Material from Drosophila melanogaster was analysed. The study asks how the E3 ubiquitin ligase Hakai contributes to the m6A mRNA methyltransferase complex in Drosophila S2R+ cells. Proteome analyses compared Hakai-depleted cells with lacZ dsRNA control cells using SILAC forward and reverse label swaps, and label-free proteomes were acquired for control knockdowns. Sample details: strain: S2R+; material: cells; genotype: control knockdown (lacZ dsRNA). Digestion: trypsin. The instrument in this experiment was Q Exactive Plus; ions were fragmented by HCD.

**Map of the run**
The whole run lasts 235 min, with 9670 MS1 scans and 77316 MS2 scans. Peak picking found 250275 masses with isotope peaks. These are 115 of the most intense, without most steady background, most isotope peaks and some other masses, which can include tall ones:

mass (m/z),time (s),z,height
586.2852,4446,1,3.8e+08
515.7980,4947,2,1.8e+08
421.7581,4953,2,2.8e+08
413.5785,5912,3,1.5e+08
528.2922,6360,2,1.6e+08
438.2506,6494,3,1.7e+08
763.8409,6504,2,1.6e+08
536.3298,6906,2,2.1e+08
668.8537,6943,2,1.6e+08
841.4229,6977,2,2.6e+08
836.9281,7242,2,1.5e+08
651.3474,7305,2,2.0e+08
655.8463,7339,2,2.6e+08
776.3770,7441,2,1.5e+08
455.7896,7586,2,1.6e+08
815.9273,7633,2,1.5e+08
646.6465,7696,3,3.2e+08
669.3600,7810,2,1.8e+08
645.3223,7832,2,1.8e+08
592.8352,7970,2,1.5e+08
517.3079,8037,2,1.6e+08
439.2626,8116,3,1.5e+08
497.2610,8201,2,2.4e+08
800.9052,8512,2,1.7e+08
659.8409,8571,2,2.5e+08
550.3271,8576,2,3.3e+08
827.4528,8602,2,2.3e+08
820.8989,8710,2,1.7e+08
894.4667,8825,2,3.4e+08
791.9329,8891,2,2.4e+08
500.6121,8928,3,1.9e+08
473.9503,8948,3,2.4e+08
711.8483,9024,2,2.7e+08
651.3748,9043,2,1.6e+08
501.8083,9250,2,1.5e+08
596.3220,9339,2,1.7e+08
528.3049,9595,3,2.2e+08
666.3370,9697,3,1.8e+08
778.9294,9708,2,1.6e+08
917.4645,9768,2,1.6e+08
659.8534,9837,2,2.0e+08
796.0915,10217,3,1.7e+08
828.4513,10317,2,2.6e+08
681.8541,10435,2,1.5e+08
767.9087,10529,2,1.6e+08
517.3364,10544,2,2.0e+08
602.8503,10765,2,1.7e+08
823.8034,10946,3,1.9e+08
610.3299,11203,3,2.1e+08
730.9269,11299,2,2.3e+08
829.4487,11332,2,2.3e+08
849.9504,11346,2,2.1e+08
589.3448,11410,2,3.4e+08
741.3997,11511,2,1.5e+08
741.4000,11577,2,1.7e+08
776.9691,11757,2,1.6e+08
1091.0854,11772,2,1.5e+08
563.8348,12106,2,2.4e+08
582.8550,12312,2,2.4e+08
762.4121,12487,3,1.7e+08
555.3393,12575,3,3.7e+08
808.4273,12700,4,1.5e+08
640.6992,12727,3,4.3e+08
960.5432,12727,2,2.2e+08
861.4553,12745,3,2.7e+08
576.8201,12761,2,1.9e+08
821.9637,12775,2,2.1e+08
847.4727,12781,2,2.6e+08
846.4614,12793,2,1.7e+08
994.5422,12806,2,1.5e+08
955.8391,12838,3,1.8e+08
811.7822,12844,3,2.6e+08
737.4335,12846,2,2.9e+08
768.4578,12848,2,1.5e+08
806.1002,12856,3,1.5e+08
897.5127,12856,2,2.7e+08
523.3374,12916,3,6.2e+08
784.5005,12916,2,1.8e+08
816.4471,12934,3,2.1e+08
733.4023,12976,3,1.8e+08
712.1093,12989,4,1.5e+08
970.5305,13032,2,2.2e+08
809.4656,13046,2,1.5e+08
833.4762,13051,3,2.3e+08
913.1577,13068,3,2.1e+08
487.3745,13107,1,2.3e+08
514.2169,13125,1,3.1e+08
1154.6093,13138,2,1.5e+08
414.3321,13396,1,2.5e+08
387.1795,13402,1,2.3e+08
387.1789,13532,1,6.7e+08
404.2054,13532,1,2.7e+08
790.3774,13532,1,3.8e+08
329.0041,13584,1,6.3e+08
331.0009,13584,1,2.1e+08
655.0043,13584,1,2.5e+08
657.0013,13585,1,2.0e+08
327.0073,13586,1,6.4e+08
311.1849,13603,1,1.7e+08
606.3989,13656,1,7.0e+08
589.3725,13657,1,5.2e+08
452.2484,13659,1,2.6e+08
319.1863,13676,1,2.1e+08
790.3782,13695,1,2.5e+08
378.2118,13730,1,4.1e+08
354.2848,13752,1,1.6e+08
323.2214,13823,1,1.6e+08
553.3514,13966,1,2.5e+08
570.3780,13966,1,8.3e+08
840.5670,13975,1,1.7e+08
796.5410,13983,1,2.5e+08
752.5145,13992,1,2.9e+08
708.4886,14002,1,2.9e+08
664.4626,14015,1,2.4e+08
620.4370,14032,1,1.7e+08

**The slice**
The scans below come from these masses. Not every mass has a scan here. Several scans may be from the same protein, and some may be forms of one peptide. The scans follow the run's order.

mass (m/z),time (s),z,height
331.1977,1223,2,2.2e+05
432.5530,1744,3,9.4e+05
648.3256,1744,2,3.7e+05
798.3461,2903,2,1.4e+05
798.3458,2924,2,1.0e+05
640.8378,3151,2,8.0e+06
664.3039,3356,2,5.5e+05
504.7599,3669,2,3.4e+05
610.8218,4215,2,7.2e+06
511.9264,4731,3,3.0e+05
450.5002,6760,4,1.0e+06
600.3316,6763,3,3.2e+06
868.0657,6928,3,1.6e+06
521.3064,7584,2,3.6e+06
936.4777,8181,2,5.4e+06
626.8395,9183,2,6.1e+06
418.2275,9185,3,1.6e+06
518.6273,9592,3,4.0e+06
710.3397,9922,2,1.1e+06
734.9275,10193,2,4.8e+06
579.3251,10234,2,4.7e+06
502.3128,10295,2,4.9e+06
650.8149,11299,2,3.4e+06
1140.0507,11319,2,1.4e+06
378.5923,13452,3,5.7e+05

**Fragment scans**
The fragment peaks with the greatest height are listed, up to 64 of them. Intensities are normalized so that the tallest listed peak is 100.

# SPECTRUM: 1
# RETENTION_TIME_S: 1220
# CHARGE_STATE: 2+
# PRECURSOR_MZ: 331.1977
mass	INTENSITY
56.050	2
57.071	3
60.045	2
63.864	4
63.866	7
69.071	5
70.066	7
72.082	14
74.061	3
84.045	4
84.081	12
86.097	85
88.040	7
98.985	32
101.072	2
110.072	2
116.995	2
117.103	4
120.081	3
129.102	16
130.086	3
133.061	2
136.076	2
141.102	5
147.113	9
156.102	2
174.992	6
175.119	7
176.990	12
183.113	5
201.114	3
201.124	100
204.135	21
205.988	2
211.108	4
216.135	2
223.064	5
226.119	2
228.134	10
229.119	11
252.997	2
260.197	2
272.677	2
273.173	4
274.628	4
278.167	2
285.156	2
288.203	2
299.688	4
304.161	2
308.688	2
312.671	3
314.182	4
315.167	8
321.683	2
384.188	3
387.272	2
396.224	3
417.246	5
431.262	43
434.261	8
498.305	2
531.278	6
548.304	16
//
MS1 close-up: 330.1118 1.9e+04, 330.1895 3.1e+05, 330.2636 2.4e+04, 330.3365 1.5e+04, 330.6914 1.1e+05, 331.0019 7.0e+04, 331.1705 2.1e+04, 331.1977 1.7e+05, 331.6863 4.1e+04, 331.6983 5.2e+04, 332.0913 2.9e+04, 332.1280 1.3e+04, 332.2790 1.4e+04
Sequences that fit: unidentified

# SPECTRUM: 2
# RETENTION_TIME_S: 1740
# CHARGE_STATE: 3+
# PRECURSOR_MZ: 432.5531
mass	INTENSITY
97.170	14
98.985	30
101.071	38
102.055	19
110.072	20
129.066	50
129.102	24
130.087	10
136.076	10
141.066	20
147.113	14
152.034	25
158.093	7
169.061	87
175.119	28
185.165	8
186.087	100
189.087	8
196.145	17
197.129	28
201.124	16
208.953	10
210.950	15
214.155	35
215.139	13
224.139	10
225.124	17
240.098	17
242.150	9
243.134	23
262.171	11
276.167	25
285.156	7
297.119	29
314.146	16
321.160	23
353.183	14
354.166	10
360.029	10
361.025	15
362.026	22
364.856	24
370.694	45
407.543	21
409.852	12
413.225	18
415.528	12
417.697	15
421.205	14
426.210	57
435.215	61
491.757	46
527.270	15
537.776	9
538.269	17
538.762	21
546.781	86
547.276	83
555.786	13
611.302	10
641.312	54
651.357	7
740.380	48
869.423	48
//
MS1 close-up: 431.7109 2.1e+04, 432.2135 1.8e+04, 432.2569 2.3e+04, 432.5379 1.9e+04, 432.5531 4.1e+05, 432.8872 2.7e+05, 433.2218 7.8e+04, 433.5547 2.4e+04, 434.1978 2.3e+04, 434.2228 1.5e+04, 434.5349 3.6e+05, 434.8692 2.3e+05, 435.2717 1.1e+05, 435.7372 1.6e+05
Sequences that fit:
#1 GQQIEVNNHTR: 99%
Source protein: A kinase anchor protein 200, isoform D (Akap200, Q86BM5)
Peaks accounted for: 101.071 = Imm-Q, 102.055 = Imm-E, 110.072 = Imm-H, 158.093 = a2, 169.061 = b2-NH3, 175.119 = y1, 186.087 = b2, 214.155 = int. QI-CO, 215.139 = int. IE-CO, 225.124 = int. IE-H2O, 242.150 = int. QI, 243.134 = int. IE, 276.167 = y2, 297.119 = b3-NH3, 314.146 = b3, 321.160 = y5^2+, 370.694 = y6^2+, 413.225 = y3, 426.210 = y7-H2O^2+, 435.215 = y7^2+, 491.757 = y8^2+, 527.270 = y4, 546.781 = y9-H2O^2+, 547.276 = y9-NH3^2+, 555.786 = y9^2+, 611.302 = y10-NH3^2+, 641.312 = y5, 740.380 = y6, 869.423 = y7

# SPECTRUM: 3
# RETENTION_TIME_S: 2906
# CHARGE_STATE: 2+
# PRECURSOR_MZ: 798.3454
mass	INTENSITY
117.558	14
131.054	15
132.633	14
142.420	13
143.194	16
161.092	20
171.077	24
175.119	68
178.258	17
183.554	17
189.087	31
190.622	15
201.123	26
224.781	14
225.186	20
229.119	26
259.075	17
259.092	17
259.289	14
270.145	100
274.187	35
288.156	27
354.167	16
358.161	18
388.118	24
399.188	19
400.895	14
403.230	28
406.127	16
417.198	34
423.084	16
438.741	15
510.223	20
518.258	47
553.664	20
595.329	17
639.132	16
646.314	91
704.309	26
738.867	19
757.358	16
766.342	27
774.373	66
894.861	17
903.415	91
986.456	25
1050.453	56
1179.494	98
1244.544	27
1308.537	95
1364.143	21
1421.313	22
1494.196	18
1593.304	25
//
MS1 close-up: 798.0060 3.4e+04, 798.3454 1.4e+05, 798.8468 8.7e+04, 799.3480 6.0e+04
Sequences that fit:
#1 STVEEM(ox)EQQDEVR: 99%
Source protein: Dual 3',5'-cyclic-AMP and -GMP phosphodiesterase 11 (Pde11, Q9VJ79)
Peaks accounted for: 161.092 = a2, 171.077 = b2-H2O, 175.119 = y1, 189.087 = b2, 201.123 = int. TV, 229.119 = int. VE, 259.092 = int. EE, 270.145 = b3-H2O, 274.187 = y2, 288.156 = b3, 358.161 = int. VEE, 388.118 = int. EEM(ox)-H2O, 399.188 = b4-H2O, 403.230 = y3, 406.127 = int. EEM(ox), 417.198 = b4, 518.258 = y4, 646.314 = y5, 704.309 = y11^2+, 766.342 = parent-CH4SO^2+, 774.373 = y6, 903.415 = y7, 986.456 = y8-CH4SO, 1050.453 = y8, 1179.494 = y9, 1244.544 = y10-CH4SO, 1308.537 = y10

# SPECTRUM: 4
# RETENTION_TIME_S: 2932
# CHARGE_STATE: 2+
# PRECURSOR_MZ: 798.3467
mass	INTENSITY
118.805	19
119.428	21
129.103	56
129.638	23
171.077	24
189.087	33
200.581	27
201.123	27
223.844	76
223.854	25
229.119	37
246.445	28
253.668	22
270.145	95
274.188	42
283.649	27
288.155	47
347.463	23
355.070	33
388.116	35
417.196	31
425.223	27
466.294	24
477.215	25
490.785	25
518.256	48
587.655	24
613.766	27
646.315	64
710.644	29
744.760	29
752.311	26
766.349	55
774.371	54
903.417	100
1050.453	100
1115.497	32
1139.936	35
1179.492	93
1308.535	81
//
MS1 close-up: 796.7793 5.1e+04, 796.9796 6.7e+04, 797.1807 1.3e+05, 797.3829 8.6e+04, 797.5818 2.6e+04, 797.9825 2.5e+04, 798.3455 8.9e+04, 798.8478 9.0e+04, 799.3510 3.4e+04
Same precursor as scan 3 and at about the same time. Recurring here: scan 3's y2, y4, y5, y6, y7, y8, y9 and y10.
Sequences that fit:
#1 STVEEM(ox)EQQDEVR: 99%
Source protein: Dual 3',5'-cyclic-AMP and -GMP phosphodiesterase 11 (Pde11, Q9VJ79)
Peaks accounted for: 171.077 = b2-H2O, 189.087 = b2, 201.123 = int. TV, 229.119 = int. VE, 270.145 = b3-H2O, 274.188 = y2, 288.155 = b3, 417.196 = b4, 518.256 = y4, 646.315 = y5, 766.349 = parent-CH4SO^2+, 774.371 = y6, 903.417 = y7, 1050.453 = y8, 1115.497 = y9-CH4SO, 1179.492 = y9, 1308.535 = y10

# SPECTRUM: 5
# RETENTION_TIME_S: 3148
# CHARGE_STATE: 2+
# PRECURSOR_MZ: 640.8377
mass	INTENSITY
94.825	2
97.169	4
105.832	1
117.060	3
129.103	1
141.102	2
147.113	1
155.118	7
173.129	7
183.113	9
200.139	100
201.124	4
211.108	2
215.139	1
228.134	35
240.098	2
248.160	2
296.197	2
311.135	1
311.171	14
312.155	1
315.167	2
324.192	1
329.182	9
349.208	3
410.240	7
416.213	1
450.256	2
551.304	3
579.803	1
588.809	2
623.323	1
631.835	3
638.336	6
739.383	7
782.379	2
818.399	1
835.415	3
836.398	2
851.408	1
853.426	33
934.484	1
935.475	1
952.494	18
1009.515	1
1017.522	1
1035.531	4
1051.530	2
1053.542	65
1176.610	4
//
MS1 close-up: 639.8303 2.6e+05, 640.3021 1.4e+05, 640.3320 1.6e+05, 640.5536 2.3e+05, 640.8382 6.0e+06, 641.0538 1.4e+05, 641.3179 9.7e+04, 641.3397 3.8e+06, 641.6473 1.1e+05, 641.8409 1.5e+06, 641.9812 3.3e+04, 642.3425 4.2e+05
Sequences that fit:
#1 NITVNTSTTTTK: 99%
Source protein: A kinase anchor protein 200, isoform D (Akap200, Q86BM5)
Peaks accounted for: 129.103 = y1-H2O, 147.113 = y1, 173.129 = int. TV-CO, 183.113 = int. TV-H2O, 200.139 = a2, 201.124 = int. TV, 211.108 = b2-NH3, 215.139 = int. IT, 228.134 = b2, 248.160 = y2, 311.171 = b3-H2O, 312.155 = b3-NH3, 315.167 = int. TVN, 329.182 = b3, 349.208 = y3, 410.240 = b4-H2O, 416.213 = int. TVNT, 450.256 = y4, 551.304 = y5, 631.835 = parent-H2O^2+, 638.336 = y6, 739.383 = y7, 835.415 = y8-H2O, 836.398 = y8-NH3, 853.426 = y8, 934.484 = y9-H2O, 935.475 = y9-NH3, 952.494 = y9, 1035.531 = y10-H2O, 1053.542 = y10

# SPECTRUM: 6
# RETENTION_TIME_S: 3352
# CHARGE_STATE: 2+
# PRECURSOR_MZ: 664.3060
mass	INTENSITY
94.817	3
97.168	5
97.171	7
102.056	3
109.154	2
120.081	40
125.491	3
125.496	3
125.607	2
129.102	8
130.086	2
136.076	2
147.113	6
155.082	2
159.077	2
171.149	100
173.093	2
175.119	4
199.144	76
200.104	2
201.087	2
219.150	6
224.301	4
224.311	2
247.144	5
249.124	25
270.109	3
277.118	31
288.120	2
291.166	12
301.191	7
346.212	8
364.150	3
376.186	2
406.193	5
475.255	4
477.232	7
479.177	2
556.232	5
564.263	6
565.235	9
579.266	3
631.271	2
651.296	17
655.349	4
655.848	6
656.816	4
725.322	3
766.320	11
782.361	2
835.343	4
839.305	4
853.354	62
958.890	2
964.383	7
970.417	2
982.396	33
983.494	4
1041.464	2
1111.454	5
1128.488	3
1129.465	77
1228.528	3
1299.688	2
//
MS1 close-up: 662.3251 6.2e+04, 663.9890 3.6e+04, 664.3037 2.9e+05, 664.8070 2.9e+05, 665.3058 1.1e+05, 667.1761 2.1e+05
Sequences that fit:
#1 VVFESDSSADGSK: 99%
Source protein: Cytoplasmic aconitate hydratase (Irp-1A, Q9NFX3)
Peaks accounted for: 102.056 = Imm-E, 120.081 = Imm-F, 129.102 = y1-H2O, 130.086 = y1-NH3, 147.113 = y1, 159.077 = int. SA, 171.149 = a2, 199.144 = b2, 219.150 = int. VF-CO, 247.144 = int. VF, 249.124 = int. FE-CO, 277.118 = int. FE, 291.166 = y3, 346.212 = b3, 364.150 = int. FES, 376.186 = int. VFE, 406.193 = y4, 475.255 = b4, 477.232 = y5, 479.177 = int. FESD, 556.232 = y11-H2O^2+, 564.263 = y6, 565.235 = y11^2+, 651.296 = y7, 766.320 = y8, 835.343 = y9-H2O, 853.354 = y9, 964.383 = y10-H2O, 982.396 = y10, 1111.454 = y11-H2O, 1129.465 = y11, 1228.528 = y12

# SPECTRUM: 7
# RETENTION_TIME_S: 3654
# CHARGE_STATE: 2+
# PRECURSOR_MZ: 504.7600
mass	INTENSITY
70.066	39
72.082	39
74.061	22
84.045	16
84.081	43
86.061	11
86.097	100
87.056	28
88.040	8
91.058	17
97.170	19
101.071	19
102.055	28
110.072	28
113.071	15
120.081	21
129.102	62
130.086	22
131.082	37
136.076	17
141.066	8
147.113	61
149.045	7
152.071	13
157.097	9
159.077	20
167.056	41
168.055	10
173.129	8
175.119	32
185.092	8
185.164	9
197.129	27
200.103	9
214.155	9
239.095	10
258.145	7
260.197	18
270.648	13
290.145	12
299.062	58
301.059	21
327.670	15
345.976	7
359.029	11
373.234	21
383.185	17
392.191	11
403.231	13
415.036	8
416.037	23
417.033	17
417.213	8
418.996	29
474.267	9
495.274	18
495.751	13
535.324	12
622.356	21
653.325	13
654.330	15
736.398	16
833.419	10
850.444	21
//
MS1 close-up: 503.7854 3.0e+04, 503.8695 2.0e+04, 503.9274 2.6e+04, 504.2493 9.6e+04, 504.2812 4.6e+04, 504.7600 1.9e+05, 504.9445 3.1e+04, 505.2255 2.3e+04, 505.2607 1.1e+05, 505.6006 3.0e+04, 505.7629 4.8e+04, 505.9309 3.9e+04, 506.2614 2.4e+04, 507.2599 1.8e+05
Sequences that fit:
#1 GTNNSFQIK: 99%
Source protein: Dual 3',5'-cyclic-AMP and -GMP phosphodiesterase 11 (Pde11, Q9VJ79)
Peaks accounted for: 74.061 = Imm-T, 84.045 = Imm-Q-NH3, 84.081 = Imm-K-NH3, 86.097 = Imm-L/I, 87.056 = Imm-N, 101.071 = Imm-Q, 120.081 = Imm-F, 129.102 = y1-H2O, 130.086 = y1-NH3, 131.082 = a2, 141.066 = b2-H2O, 147.113 = y1, 159.077 = b2, 260.197 = y2, 417.213 = y7-NH3^2+, 495.751 = parent-H2O^2+, 535.324 = y4, 622.356 = y5, 736.398 = y6, 833.419 = y7-NH3, 850.444 = y7

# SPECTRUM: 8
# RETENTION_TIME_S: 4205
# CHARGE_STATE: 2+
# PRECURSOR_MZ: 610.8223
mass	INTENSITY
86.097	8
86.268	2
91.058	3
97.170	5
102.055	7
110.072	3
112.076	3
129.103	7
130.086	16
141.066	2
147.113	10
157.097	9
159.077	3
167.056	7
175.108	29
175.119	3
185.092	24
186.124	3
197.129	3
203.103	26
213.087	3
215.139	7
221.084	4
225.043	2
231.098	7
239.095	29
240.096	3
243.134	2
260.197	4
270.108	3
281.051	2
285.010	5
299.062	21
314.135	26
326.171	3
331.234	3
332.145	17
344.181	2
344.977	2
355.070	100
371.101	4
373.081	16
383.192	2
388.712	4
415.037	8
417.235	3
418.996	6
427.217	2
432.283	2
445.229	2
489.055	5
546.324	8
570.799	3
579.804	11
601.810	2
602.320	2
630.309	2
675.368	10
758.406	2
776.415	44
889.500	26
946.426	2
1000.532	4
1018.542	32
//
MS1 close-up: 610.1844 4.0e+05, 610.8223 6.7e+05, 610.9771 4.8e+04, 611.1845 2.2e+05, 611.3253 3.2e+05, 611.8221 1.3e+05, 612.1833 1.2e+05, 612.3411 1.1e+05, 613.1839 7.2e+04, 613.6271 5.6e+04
Sequences that fit:
#1 TTEITENTALK: 99%
Source protein: A kinase anchor protein 200, isoform D (Akap200, Q86BM5)
Peaks accounted for: 86.097 = Imm-L/I, 102.055 = Imm-E, 129.103 = y1-H2O, 130.086 = y1-NH3, 147.113 = y1, 175.108 = a2, 185.092 = b2-H2O, 197.129 = int. IT-H2O, 203.103 = b2, 213.087 = int. TE-H2O, 215.139 = int. IT, 231.098 = int. TE, 243.134 = int. EI, 260.197 = y2, 314.135 = b3-H2O, 326.171 = int. TEI-H2O, 331.234 = y3, 332.145 = b3, 344.181 = int. TEI, 388.712 = y7^2+, 417.235 = a4, 427.217 = b4-H2O, 432.283 = y4, 445.229 = b4, 546.324 = y5, 675.368 = y6, 758.406 = y7-H2O, 776.415 = y7, 889.500 = y8, 1000.532 = y9-H2O, 1018.542 = y9

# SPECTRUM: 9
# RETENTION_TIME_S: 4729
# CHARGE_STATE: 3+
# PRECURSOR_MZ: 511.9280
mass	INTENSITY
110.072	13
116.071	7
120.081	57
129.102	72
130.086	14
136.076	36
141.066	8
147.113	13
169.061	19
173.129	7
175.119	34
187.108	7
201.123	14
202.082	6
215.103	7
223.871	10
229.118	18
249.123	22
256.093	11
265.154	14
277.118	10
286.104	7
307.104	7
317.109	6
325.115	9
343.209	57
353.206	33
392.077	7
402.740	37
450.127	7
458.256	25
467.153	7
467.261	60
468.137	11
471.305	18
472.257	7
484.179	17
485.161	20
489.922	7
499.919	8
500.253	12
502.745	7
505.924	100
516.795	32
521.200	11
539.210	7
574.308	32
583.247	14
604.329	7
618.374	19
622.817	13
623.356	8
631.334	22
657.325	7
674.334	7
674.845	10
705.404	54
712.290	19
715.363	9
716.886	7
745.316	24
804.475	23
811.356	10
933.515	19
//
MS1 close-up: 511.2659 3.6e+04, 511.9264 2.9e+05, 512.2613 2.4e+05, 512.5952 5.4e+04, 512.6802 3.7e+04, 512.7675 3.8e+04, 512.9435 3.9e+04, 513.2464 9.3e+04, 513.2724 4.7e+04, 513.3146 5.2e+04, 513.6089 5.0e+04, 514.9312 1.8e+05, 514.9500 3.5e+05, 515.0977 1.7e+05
Sequences that fit:
#1 QGSNDVEVSFKPAR: 99%
Source protein: a variant or close relative of Cytoplasmic aconitate hydratase (Irp-1A, Q9NFX3)
Peaks accounted for: 120.081 = Imm-F, 169.061 = b2-NH3, 175.119 = y1, 187.108 = int. VS, 201.123 = int. VE-CO, 202.082 = int. SN, 215.103 = int. DV, 229.118 = int. VE, 256.093 = b3-NH3, 317.109 = int. SND, 343.209 = y3, 353.206 = y6^2+, 402.740 = y7^2+, 458.256 = y8-H2O^2+, 467.261 = y8^2+, 471.305 = y4, 484.179 = b5-H2O, 485.161 = b5-NH3, 505.924 = parent-H2O^3+, 516.795 = y9^2+, 574.308 = y10^2+, 583.247 = b6-H2O, 618.374 = y5, 622.817 = y11-NH3^2+, 631.334 = y11^2+, 674.845 = y12^2+, 705.404 = y6, 712.290 = b7-H2O, 804.475 = y7, 811.356 = b8-H2O, 933.515 = y8

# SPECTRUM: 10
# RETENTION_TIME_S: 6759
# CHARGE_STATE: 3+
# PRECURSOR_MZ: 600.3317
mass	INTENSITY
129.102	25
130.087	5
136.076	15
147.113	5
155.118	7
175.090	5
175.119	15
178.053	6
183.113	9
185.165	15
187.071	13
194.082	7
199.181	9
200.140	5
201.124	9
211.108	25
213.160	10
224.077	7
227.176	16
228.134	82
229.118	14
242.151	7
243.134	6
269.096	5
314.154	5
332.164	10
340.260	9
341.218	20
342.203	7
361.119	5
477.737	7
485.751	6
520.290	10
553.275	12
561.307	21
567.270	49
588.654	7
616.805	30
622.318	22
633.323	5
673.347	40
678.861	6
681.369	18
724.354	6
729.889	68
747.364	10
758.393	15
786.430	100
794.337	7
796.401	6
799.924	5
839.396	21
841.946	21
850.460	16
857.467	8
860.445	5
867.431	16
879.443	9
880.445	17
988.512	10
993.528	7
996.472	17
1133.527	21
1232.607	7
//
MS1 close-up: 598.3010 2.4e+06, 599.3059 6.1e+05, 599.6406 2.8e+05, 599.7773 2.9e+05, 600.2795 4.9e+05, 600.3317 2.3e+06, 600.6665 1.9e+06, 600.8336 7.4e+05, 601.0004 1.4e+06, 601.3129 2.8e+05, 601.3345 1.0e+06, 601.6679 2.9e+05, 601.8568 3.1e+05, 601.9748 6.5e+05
Sequences that fit:
#1 VQILLVHEADKGSFSR: 99%
Source protein: Dual 3',5'-cyclic-AMP and -GMP phosphodiesterase 11 (Pde11, Q9VJ79)
Peaks accounted for: 175.119 = y1, 185.165 = int. LV-CO, 187.071 = int. AD, 199.181 = int. IL-CO, 200.140 = a2, 211.108 = b2-NH3, 213.160 = int. LV, 227.176 = int. IL, 228.134 = b2, 242.151 = int. QI, 340.260 = int. ILL, 341.218 = b3, 553.275 = y5, 567.270 = y10^2+, 616.805 = y11^2+, 673.347 = y12^2+, 681.369 = y6, 729.889 = y13^2+, 786.430 = y14^2+, 796.401 = y7, 841.946 = y15-NH3^2+, 850.460 = y15^2+, 867.431 = y8, 996.472 = y9, 1133.527 = y10, 1232.607 = y11

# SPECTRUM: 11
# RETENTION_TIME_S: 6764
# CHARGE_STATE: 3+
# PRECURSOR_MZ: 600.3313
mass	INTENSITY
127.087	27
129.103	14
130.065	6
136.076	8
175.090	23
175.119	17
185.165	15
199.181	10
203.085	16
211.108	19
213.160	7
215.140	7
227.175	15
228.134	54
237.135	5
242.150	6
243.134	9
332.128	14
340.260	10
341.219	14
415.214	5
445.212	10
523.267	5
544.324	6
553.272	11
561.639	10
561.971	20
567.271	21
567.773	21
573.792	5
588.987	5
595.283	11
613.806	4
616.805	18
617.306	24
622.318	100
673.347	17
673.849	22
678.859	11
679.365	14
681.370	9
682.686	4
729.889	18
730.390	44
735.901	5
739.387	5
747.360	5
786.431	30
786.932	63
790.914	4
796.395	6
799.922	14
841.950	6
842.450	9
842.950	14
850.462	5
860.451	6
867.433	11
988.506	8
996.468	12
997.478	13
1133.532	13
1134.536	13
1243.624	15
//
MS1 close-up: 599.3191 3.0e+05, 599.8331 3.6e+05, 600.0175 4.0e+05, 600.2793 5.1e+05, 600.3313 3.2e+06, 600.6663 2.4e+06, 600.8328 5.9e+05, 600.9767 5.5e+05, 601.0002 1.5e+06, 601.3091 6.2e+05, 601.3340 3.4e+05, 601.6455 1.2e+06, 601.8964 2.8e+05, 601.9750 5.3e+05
The same precursor as scan 10 and at about the same time. The peaks in common include that scan's y9, y10, y10^2+, y11^2+, y12^2+, y13^2+, y14^2+ and y15^2+.
Sequences that fit:
#1 VQILLVHEADKGSFSR: 99%
Source protein: Dual 3',5'-cyclic-AMP and -GMP phosphodiesterase 11 (Pde11, Q9VJ79)
Peaks accounted for: 175.119 = y1, 211.108 = b2-NH3, 228.134 = b2, 340.260 = int. ILL, 341.219 = b3, 553.272 = y5, 567.271 = y10^2+, 567.773 = y10^2+ 13C, 616.805 = y11^2+, 617.306 = y11^2+ 13C, 673.347 = y12^2+, 673.849 = y12^2+ 13C, 681.370 = y6, 729.889 = y13^2+, 786.431 = y14^2+, 796.395 = y7, 841.950 = y15-NH3^2+, 842.450 = y15-NH3^2+ 13C, 842.950 = y15-NH3^2+ 13C2, 850.462 = y15^2+, 867.433 = y8, 996.468 = y9, 997.478 = y9 13C, 1133.532 = y10, 1134.536 = y10 13C

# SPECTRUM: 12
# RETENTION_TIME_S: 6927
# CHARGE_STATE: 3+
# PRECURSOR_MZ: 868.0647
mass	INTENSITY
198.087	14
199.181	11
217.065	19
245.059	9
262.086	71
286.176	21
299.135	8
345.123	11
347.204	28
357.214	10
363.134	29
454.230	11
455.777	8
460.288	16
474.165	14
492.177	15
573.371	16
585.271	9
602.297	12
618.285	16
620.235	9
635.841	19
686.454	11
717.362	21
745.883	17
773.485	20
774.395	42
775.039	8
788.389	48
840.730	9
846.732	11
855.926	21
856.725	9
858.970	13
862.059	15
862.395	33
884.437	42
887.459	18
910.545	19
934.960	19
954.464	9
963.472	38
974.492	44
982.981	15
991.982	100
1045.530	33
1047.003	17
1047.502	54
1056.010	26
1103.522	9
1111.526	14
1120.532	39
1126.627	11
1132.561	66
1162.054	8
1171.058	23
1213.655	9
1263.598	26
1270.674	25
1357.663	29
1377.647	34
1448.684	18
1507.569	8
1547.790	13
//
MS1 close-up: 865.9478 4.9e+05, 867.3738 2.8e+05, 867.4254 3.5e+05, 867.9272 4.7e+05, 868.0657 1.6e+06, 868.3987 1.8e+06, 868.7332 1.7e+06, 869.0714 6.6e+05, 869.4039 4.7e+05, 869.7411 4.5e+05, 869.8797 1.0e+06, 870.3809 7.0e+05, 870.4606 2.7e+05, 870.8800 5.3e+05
Sequences that fit:
#1 M(ox)NTEQGGTGYGGYGSSEHSLLIATR: 99%
Source protein: Dual 3',5'-cyclic-AMP and -GMP phosphodiesterase 11 (Pde11, Q9VJ79)
Peaks accounted for: 198.087 = b2-CH4SO, 245.059 = b2-NH3, 262.086 = b2, 286.176 = int. IAT, 299.135 = b3-CH4SO, 345.123 = b3-H2O, 347.204 = y3, 363.134 = b3, 455.777 = y8^2+, 460.288 = y4, 474.165 = b4-H2O, 492.177 = b4, 573.371 = y5, 620.235 = b5, 635.841 = y12^2+, 686.454 = y6, 745.883 = y14^2+, 773.485 = y7, 774.395 = y15^2+, 846.732 = parent-CH4SO^3+, 855.926 = y16^2+, 862.059 = parent-H2O^3+, 862.395 = parent-NH3^3+, 884.437 = y17^2+, 910.545 = y8, 934.960 = y18^2+, 954.464 = y19-H2O^2+, 963.472 = y19^2+, 982.981 = y20-H2O^2+, 991.982 = y20^2+, 1047.003 = y21-H2O^2+, 1047.502 = y21-NH3^2+, 1056.010 = y21^2+, 1111.526 = y22-H2O^2+, 1120.532 = y22^2+, 1126.627 = y10, 1162.054 = y23-H2O^2+, 1171.058 = y23^2+, 1213.655 = y11, 1270.674 = y12, 1547.790 = y15

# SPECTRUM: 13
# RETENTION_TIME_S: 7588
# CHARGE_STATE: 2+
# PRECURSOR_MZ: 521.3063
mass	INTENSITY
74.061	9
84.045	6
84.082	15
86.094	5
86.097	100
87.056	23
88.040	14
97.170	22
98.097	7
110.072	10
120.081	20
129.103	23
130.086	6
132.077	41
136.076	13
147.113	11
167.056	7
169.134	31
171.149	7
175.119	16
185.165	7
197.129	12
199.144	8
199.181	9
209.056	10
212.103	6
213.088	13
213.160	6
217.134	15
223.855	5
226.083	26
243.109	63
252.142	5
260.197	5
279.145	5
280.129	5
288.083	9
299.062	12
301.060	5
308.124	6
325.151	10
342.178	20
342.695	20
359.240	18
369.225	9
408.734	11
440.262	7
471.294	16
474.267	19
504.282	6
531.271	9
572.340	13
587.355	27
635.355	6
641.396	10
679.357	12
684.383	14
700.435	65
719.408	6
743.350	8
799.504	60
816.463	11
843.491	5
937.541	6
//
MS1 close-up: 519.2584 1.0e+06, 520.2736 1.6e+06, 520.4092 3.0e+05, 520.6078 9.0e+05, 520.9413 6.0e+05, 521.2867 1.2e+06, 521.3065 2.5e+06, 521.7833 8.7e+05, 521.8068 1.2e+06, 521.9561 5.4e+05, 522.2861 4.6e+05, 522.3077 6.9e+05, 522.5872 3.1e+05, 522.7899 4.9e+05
Sequences that fit:
#1 NQVLLDLAR: 99%
Source protein: Dual 3',5'-cyclic-AMP and -GMP phosphodiesterase 11 (Pde11, Q9VJ79)
Peaks accounted for: 84.045 = Imm-Q-NH3, 86.097 = Imm-L/I, 87.056 = a1, 88.040 = Imm-D, 175.119 = y1, 185.165 = int. VL-CO, 213.160 = int. VL, 226.083 = b2-NH3, 243.109 = b2, 325.151 = b3-NH3, 342.178 = b3, 359.240 = y3, 474.267 = y4, 587.355 = y5, 700.435 = y6, 799.504 = y7

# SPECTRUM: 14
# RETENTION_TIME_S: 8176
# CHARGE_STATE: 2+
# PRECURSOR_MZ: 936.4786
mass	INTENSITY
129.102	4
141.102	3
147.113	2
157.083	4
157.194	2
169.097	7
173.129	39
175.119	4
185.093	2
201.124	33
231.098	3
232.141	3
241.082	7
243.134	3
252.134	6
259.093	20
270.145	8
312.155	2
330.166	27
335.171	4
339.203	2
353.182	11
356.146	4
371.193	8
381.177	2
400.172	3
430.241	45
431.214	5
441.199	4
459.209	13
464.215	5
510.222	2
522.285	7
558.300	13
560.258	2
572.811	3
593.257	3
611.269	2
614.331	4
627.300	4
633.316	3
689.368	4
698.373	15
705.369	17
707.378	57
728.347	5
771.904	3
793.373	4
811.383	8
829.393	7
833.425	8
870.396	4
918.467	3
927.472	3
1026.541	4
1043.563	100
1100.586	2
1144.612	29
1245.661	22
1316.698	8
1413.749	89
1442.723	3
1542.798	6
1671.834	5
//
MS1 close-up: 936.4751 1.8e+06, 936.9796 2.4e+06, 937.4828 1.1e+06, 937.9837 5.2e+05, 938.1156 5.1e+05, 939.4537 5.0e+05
Sequences that fit:
#1 SIEEPATTPLQFQPTGR: 99%
Source protein: Dual 3',5'-cyclic-AMP and -GMP phosphodiesterase 11 (Pde11, Q9VJ79)
Peaks accounted for: 141.102 = int. PA-CO, 169.097 = int. PA, 173.129 = a2, 175.119 = y1, 201.124 = b2, 231.098 = int. EE-CO, 232.141 = y2, 241.082 = int. EE-H2O, 243.134 = int. IE, 252.134 = int. PAT-H2O, 259.093 = int. EE, 270.145 = int. PAT, 312.155 = b3-H2O, 330.166 = b3, 339.203 = int. PLQ, 356.146 = int. EEP, 371.193 = int. PATT, 430.241 = y4, 431.214 = a4, 441.199 = b4-H2O, 459.209 = b4, 522.285 = y9^2+, 558.300 = y5, 572.811 = y10^2+, 614.331 = y11-H2O^2+, 627.300 = b6, 698.373 = y13-H2O^2+, 705.369 = y6, 707.378 = y13^2+, 728.347 = b7, 771.904 = y14^2+, 811.383 = b8-H2O, 829.393 = b8, 833.425 = y7, 927.472 = parent-H2O^2+, 1026.541 = y9-NH3, 1043.563 = y9, 1144.612 = y10, 1245.661 = y11, 1316.698 = y12, 1413.749 = y13, 1442.723 = b13, 1542.798 = y14, 1671.834 = y15

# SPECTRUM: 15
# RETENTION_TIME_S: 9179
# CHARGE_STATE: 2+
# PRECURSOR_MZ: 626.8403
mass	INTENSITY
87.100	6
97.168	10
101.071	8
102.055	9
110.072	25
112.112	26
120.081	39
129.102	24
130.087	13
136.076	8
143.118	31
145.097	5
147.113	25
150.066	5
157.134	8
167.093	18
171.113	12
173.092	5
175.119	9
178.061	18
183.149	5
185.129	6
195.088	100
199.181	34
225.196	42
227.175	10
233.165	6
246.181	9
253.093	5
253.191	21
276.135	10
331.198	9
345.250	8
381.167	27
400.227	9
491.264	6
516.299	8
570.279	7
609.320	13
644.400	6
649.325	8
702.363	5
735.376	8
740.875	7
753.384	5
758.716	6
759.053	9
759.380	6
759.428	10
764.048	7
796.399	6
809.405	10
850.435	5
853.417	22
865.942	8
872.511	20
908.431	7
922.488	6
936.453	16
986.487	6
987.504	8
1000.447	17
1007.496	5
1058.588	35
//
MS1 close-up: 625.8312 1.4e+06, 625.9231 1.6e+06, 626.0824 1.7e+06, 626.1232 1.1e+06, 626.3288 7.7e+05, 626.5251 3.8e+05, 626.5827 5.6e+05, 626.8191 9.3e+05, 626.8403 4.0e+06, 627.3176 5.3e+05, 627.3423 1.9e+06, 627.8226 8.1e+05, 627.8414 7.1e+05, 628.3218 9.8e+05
Sequences that fit:
#1 GHWIDLADVVK: 99%
Source protein: Dual 3',5'-cyclic-AMP and -GMP phosphodiesterase 11 (Pde11, Q9VJ79)
Peaks accounted for: 110.072 = Imm-H, 129.102 = y1-H2O, 130.087 = y1-NH3, 147.113 = y1, 167.093 = a2, 195.088 = b2, 246.181 = y2, 345.250 = y3, 381.167 = b3, 644.400 = y6, 759.428 = y7, 872.511 = y8, 908.431 = b8, 1007.496 = b9, 1058.588 = y9

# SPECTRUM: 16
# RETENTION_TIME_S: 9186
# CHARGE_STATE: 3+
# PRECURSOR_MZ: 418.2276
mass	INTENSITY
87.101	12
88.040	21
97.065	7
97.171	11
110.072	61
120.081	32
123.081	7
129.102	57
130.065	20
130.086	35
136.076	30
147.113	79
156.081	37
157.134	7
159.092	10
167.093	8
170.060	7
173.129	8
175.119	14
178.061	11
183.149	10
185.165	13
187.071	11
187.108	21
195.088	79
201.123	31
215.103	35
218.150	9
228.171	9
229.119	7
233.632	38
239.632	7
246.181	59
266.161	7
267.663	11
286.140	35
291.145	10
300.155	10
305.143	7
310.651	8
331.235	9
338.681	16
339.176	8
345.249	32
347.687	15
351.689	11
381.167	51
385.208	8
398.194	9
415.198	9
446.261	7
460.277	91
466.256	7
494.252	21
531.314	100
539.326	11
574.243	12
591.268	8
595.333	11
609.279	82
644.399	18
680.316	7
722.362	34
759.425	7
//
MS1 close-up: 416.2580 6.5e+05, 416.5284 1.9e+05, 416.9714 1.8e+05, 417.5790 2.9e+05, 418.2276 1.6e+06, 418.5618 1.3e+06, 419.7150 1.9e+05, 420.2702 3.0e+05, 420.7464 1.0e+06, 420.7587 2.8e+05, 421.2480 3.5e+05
The same neutral mass as scan 15, in a different charge state and at about the same time. Shared peaks include scan 15's b2, b3, y1, y2, y3, y6 and y7.
Sequences that fit:
#1 GHWIDLADVVK: 99%
Source protein: Dual 3',5'-cyclic-AMP and -GMP phosphodiesterase 11 (Pde11, Q9VJ79)
Peaks accounted for: 88.040 = Imm-D, 110.072 = Imm-H, 129.102 = y1-H2O, 130.086 = y1-NH3, 147.113 = y1, 159.092 = Imm-W, 167.093 = a2, 173.129 = y3^2+, 187.071 = int. AD, 187.108 = int. DV-CO, 195.088 = b2, 201.123 = int. ID-CO, 215.103 = int. DV, 228.171 = y2-H2O, 229.119 = int. ID, 246.181 = y2, 266.161 = y5^2+, 286.140 = int. ADV, 300.155 = int. DLA, 305.143 = b5^2+, 345.249 = y3, 381.167 = b3, 385.208 = int. ADVV, 415.198 = int. WID, 460.277 = y4, 466.256 = a4, 494.252 = b4, 531.314 = y5, 591.268 = b5-H2O, 609.279 = b5, 644.399 = y6, 722.362 = b6, 759.425 = y7

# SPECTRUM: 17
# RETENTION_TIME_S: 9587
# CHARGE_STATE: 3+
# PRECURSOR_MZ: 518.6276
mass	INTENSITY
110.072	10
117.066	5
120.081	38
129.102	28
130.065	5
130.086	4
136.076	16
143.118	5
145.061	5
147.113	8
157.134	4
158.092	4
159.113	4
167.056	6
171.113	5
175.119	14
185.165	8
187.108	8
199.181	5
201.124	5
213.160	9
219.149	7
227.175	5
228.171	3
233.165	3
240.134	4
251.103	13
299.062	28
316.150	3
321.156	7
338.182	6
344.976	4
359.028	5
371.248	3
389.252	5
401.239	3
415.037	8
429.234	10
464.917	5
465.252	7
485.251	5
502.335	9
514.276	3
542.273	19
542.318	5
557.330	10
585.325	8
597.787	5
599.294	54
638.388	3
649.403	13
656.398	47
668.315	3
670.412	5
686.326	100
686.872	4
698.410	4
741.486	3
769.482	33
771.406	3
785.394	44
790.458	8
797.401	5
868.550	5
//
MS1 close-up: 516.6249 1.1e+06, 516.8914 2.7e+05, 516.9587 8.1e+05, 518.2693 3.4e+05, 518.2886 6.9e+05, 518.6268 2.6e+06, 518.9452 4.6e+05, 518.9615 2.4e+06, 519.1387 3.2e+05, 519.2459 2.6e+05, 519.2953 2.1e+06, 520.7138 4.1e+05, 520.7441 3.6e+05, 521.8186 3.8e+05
Sequences that fit: not identified

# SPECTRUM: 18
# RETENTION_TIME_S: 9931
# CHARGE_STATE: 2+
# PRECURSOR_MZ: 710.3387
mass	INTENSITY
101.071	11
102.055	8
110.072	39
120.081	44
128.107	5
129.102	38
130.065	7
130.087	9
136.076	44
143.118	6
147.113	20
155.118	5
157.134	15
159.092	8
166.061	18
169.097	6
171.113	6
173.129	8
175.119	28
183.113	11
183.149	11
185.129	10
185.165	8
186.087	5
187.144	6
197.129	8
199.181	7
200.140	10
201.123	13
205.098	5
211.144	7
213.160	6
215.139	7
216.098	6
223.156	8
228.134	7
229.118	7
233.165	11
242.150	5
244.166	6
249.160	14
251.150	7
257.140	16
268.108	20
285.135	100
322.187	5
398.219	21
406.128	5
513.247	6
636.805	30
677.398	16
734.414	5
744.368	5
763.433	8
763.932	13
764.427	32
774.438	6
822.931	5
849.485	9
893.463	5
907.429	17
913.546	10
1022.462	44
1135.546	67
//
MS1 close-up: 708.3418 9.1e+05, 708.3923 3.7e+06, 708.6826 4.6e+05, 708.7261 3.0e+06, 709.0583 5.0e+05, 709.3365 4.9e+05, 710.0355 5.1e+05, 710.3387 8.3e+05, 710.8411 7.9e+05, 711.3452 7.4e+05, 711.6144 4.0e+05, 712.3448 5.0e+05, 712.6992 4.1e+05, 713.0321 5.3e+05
Sequences that fit:
#1 FHIDYEVLC(nem)R: 99%
Source protein: Dual 3',5'-cyclic-AMP and -GMP phosphodiesterase 11 (Pde11, Q9VJ79)
Peaks accounted for: 102.055 = Imm-E, 110.072 = Imm-H, 120.081 = Imm-F, 136.076 = Imm-Y, 175.119 = y1, 185.165 = int. VL-CO, 201.123 = int. ID-CO, 213.160 = int. VL, 223.156 = int. HI-CO, 229.118 = int. ID, 251.150 = int. HI, 257.140 = a2, 285.135 = b2, 398.219 = b3, 513.247 = b4, 636.805 = y9^2+, 744.368 = y5, 907.429 = y6, 1022.462 = y7, 1135.546 = y8

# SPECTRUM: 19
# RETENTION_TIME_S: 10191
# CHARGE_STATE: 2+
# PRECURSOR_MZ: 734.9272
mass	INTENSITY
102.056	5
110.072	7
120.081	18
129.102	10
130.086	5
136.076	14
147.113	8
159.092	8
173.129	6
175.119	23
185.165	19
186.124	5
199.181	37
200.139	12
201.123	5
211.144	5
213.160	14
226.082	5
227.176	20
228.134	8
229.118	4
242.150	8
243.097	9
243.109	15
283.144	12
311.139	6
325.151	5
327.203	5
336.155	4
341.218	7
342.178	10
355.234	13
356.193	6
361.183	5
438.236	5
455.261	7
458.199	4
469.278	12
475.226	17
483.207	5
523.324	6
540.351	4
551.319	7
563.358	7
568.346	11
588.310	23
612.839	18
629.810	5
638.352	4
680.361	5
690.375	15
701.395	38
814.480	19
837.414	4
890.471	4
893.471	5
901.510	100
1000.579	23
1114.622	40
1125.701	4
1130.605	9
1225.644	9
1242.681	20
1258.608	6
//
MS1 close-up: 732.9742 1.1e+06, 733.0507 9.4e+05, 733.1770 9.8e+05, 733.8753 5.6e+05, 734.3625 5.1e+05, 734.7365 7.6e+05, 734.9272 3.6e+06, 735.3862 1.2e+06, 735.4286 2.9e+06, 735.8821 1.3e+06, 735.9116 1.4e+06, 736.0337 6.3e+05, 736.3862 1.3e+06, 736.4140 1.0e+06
Sequences that fit:
#1 ILQNVSILLNADR: 99%
Source protein: Dual 3',5'-cyclic-AMP and -GMP phosphodiesterase 11 (Pde11, Q9VJ79)
Peaks accounted for: 173.129 = int. SI-CO, 175.119 = y1, 199.181 = a2, 200.139 = int. LN-CO, 201.123 = int. SI, 227.176 = b2, 228.134 = int. LN, 242.150 = int. LQ, 243.109 = int. QN, 341.218 = int. LLN, 342.178 = int. QNV, 355.234 = b3, 356.193 = int. LQN, 361.183 = y3, 455.261 = int. LQNV, 458.199 = y4-NH3, 469.278 = b4, 475.226 = y4, 540.351 = a5, 551.319 = b5-NH3, 568.346 = b5, 588.310 = y5, 612.839 = y11-H2O^2+, 638.352 = b6-NH3, 701.395 = y6, 814.480 = y7, 901.510 = y8, 1000.579 = y9, 1114.622 = y10, 1225.644 = y11-NH3, 1242.681 = y11

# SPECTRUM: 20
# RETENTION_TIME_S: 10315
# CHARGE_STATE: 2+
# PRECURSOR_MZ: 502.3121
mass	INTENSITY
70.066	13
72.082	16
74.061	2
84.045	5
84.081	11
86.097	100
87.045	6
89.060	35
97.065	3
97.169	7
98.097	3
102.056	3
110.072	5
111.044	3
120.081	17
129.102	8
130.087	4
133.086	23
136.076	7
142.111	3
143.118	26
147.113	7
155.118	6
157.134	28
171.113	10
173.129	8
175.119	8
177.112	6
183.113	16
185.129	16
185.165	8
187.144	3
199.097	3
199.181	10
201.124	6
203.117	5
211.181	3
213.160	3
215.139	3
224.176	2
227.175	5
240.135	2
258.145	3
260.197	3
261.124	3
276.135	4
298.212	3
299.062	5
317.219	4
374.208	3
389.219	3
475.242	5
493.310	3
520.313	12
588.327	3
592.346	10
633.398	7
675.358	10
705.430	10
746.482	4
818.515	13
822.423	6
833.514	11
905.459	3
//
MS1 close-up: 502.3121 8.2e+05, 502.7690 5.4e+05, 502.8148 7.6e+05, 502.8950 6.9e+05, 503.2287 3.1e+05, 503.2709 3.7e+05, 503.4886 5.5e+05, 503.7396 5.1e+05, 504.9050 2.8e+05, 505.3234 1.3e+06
Sequences that fit:
#1 GLSILPYIK: 99%
Source protein: Cytoplasmic aconitate hydratase (Irp-1A, Q9NFX3)
Peaks accounted for: 70.066 = Imm-P, 84.081 = Imm-K-NH3, 86.097 = Imm-L/I, 129.102 = y1-H2O, 130.087 = y1-NH3, 136.076 = Imm-Y, 143.118 = a2, 147.113 = y1, 171.113 = b2, 240.135 = b3-H2O, 258.145 = b3, 260.197 = y2, 374.208 = int. LPY, 493.310 = parent-H2O^2+, 520.313 = y4, 633.398 = y5, 746.482 = y6, 833.514 = y7

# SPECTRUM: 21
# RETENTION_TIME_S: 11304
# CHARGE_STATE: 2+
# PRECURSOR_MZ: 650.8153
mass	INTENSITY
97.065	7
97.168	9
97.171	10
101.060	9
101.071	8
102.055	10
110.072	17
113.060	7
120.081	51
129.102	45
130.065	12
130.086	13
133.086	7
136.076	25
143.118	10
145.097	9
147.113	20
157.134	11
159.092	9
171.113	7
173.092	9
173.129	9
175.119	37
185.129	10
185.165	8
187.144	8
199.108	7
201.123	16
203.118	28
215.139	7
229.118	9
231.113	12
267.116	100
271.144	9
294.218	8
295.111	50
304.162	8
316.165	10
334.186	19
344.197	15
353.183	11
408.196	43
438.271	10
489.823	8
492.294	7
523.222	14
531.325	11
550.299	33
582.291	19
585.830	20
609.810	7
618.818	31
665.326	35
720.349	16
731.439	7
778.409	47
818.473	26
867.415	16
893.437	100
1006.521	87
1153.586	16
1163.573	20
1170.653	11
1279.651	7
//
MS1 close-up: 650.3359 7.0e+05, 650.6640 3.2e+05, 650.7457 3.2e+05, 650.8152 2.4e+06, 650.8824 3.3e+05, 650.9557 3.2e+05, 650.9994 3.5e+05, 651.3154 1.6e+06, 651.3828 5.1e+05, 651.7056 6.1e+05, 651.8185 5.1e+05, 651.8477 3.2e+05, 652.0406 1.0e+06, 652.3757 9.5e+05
Sequences that fit:
#1 M(ox)FLDLDFVER: 99%
Source protein: Dual 3',5'-cyclic-AMP and -GMP phosphodiesterase 11 (Pde11, Q9VJ79)
Peaks accounted for: 102.055 = Imm-E, 120.081 = Imm-F, 175.119 = y1, 231.113 = b2-CH4SO, 267.116 = a2, 295.111 = b2, 304.162 = y2, 344.197 = b3-CH4SO, 408.196 = b3, 523.222 = b4, 550.299 = y4, 618.818 = parent-CH4SO^2+, 665.326 = y5, 778.409 = y6, 893.437 = y7, 1006.521 = y8, 1153.586 = y9
Further peaks fit a co-eluting peptide: IDANKEPTTLFC(nem)FAVR [z=3] - 229.118 = b2, 492.294 = y4, 720.349 = y5, 867.415 = y6, 1279.651 = y10

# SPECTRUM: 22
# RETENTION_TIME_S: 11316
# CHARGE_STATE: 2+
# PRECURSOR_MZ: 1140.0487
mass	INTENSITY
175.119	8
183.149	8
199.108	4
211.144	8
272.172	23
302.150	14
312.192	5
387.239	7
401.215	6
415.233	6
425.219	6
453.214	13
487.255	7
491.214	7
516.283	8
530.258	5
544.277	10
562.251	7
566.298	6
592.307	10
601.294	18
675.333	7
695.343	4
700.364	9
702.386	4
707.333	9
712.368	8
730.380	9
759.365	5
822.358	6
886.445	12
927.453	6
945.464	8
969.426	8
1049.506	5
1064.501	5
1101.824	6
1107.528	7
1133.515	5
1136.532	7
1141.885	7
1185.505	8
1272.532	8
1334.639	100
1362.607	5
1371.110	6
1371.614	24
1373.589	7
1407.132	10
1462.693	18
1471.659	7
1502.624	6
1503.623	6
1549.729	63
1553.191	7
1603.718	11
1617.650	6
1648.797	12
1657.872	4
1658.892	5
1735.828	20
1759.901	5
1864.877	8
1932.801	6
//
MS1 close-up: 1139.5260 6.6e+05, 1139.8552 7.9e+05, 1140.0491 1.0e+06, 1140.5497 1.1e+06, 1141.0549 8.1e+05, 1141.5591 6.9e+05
Sequences that fit:
#1 GPFLESVSQPTSYWVAEEPR: 99%
Source protein: Dual 3',5'-cyclic-AMP and -GMP phosphodiesterase 11 (Pde11, Q9VJ79)
Peaks accounted for: 175.119 = y1, 199.108 = int. PT, 272.172 = y2, 302.150 = b3, 387.239 = a4, 401.215 = y3, 415.233 = b4, 487.255 = int. PFLE, 516.283 = a5, 530.258 = y4, 544.277 = b5, 601.294 = y5, 700.364 = y6, 702.386 = a7, 712.368 = b7-H2O, 730.380 = b7, 886.445 = y7, 927.453 = b9-H2O, 945.464 = b9, 1049.506 = y8, 1136.532 = y9, 1334.639 = y11, 1462.693 = y12, 1549.729 = y13, 1648.797 = y14, 1735.828 = y15, 1864.877 = y16

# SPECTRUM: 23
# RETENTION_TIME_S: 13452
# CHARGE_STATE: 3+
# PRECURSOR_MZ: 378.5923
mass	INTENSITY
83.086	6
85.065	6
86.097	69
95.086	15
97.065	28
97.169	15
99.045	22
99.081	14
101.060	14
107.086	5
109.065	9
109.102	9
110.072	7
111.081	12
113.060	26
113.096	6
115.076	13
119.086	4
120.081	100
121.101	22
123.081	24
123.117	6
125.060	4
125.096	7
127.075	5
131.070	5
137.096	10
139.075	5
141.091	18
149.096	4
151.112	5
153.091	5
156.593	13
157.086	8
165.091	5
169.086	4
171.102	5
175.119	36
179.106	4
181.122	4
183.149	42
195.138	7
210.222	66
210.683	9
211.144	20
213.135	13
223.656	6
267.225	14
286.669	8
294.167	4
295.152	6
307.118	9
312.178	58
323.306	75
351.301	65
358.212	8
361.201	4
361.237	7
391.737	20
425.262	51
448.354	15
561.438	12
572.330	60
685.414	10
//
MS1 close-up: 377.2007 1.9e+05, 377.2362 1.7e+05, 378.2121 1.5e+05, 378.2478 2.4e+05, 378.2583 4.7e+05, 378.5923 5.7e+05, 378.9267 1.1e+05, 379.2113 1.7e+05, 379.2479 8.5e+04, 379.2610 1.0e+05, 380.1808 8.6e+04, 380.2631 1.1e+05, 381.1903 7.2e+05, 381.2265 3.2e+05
Sequences that fit: unidentified

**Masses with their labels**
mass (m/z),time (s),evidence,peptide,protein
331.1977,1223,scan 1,unknown,-
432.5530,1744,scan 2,GQQIEVNNHTR,Akap200
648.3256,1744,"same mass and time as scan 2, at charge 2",GQQIEVNNHTR,Akap200
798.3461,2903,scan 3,STVEEM(ox)EQQDEVR,Pde11
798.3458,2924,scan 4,STVEEM(ox)EQQDEVR,Pde11
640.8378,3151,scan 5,NITVNTSTTTTK,Akap200
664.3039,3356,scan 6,VVFESDSSADGSK,Irp-1A
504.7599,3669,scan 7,GTNNSFQIK,Pde11
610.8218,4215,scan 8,TTEITENTALK,Akap200
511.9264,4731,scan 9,QGSNDVEVSFKPAR,a variant or close relative of Irp-1A
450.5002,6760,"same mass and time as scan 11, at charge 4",VQILLVHEADKGSFSR,Pde11
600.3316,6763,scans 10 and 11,VQILLVHEADKGSFSR,Pde11
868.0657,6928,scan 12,M(ox)NTEQGGTGYGGYGSSEHSLLIATR,Pde11
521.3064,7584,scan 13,NQVLLDLAR,Pde11
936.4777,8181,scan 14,SIEEPATTPLQFQPTGR,Pde11
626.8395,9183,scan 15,GHWIDLADVVK,Pde11
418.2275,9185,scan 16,GHWIDLADVVK,Pde11
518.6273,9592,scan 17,unknown,-
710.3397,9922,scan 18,FHIDYEVLC(nem)R,Pde11
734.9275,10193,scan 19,ILQNVSILLNADR,Pde11
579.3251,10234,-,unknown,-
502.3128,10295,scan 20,GLSILPYIK,Irp-1A
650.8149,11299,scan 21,M(ox)FLDLDFVER,Pde11
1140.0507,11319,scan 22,GPFLESVSQPTSYWVAEEPR,Pde11
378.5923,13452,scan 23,unknown,-

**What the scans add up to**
- Scans 2, 5 and 8: 3 peptides of A kinase anchor protein 200, isoform D (Akap200, Q86BM5). These scans cover residues 340-350 and 361-383 of its 837 residues.
- Scans 3, 4, 7, 10, 11, 12, 13, 14, 15, 16, 18, 19, 21 and 22: 11 peptides of Dual 3',5'-cyclic-AMP and -GMP phosphodiesterase 11 (Pde11, Q9VJ79). These scans cover residues 70-111, 427-439, 470-482, 588-596, 625-640, 826-845, 906-914, 980-999 and 1098-1108 of its 1451 residues.
- Scans 6, 9 and 20: 3 peptides of Cytoplasmic aconitate hydratase (Irp-1A, Q9NFX3) or of its close relatives.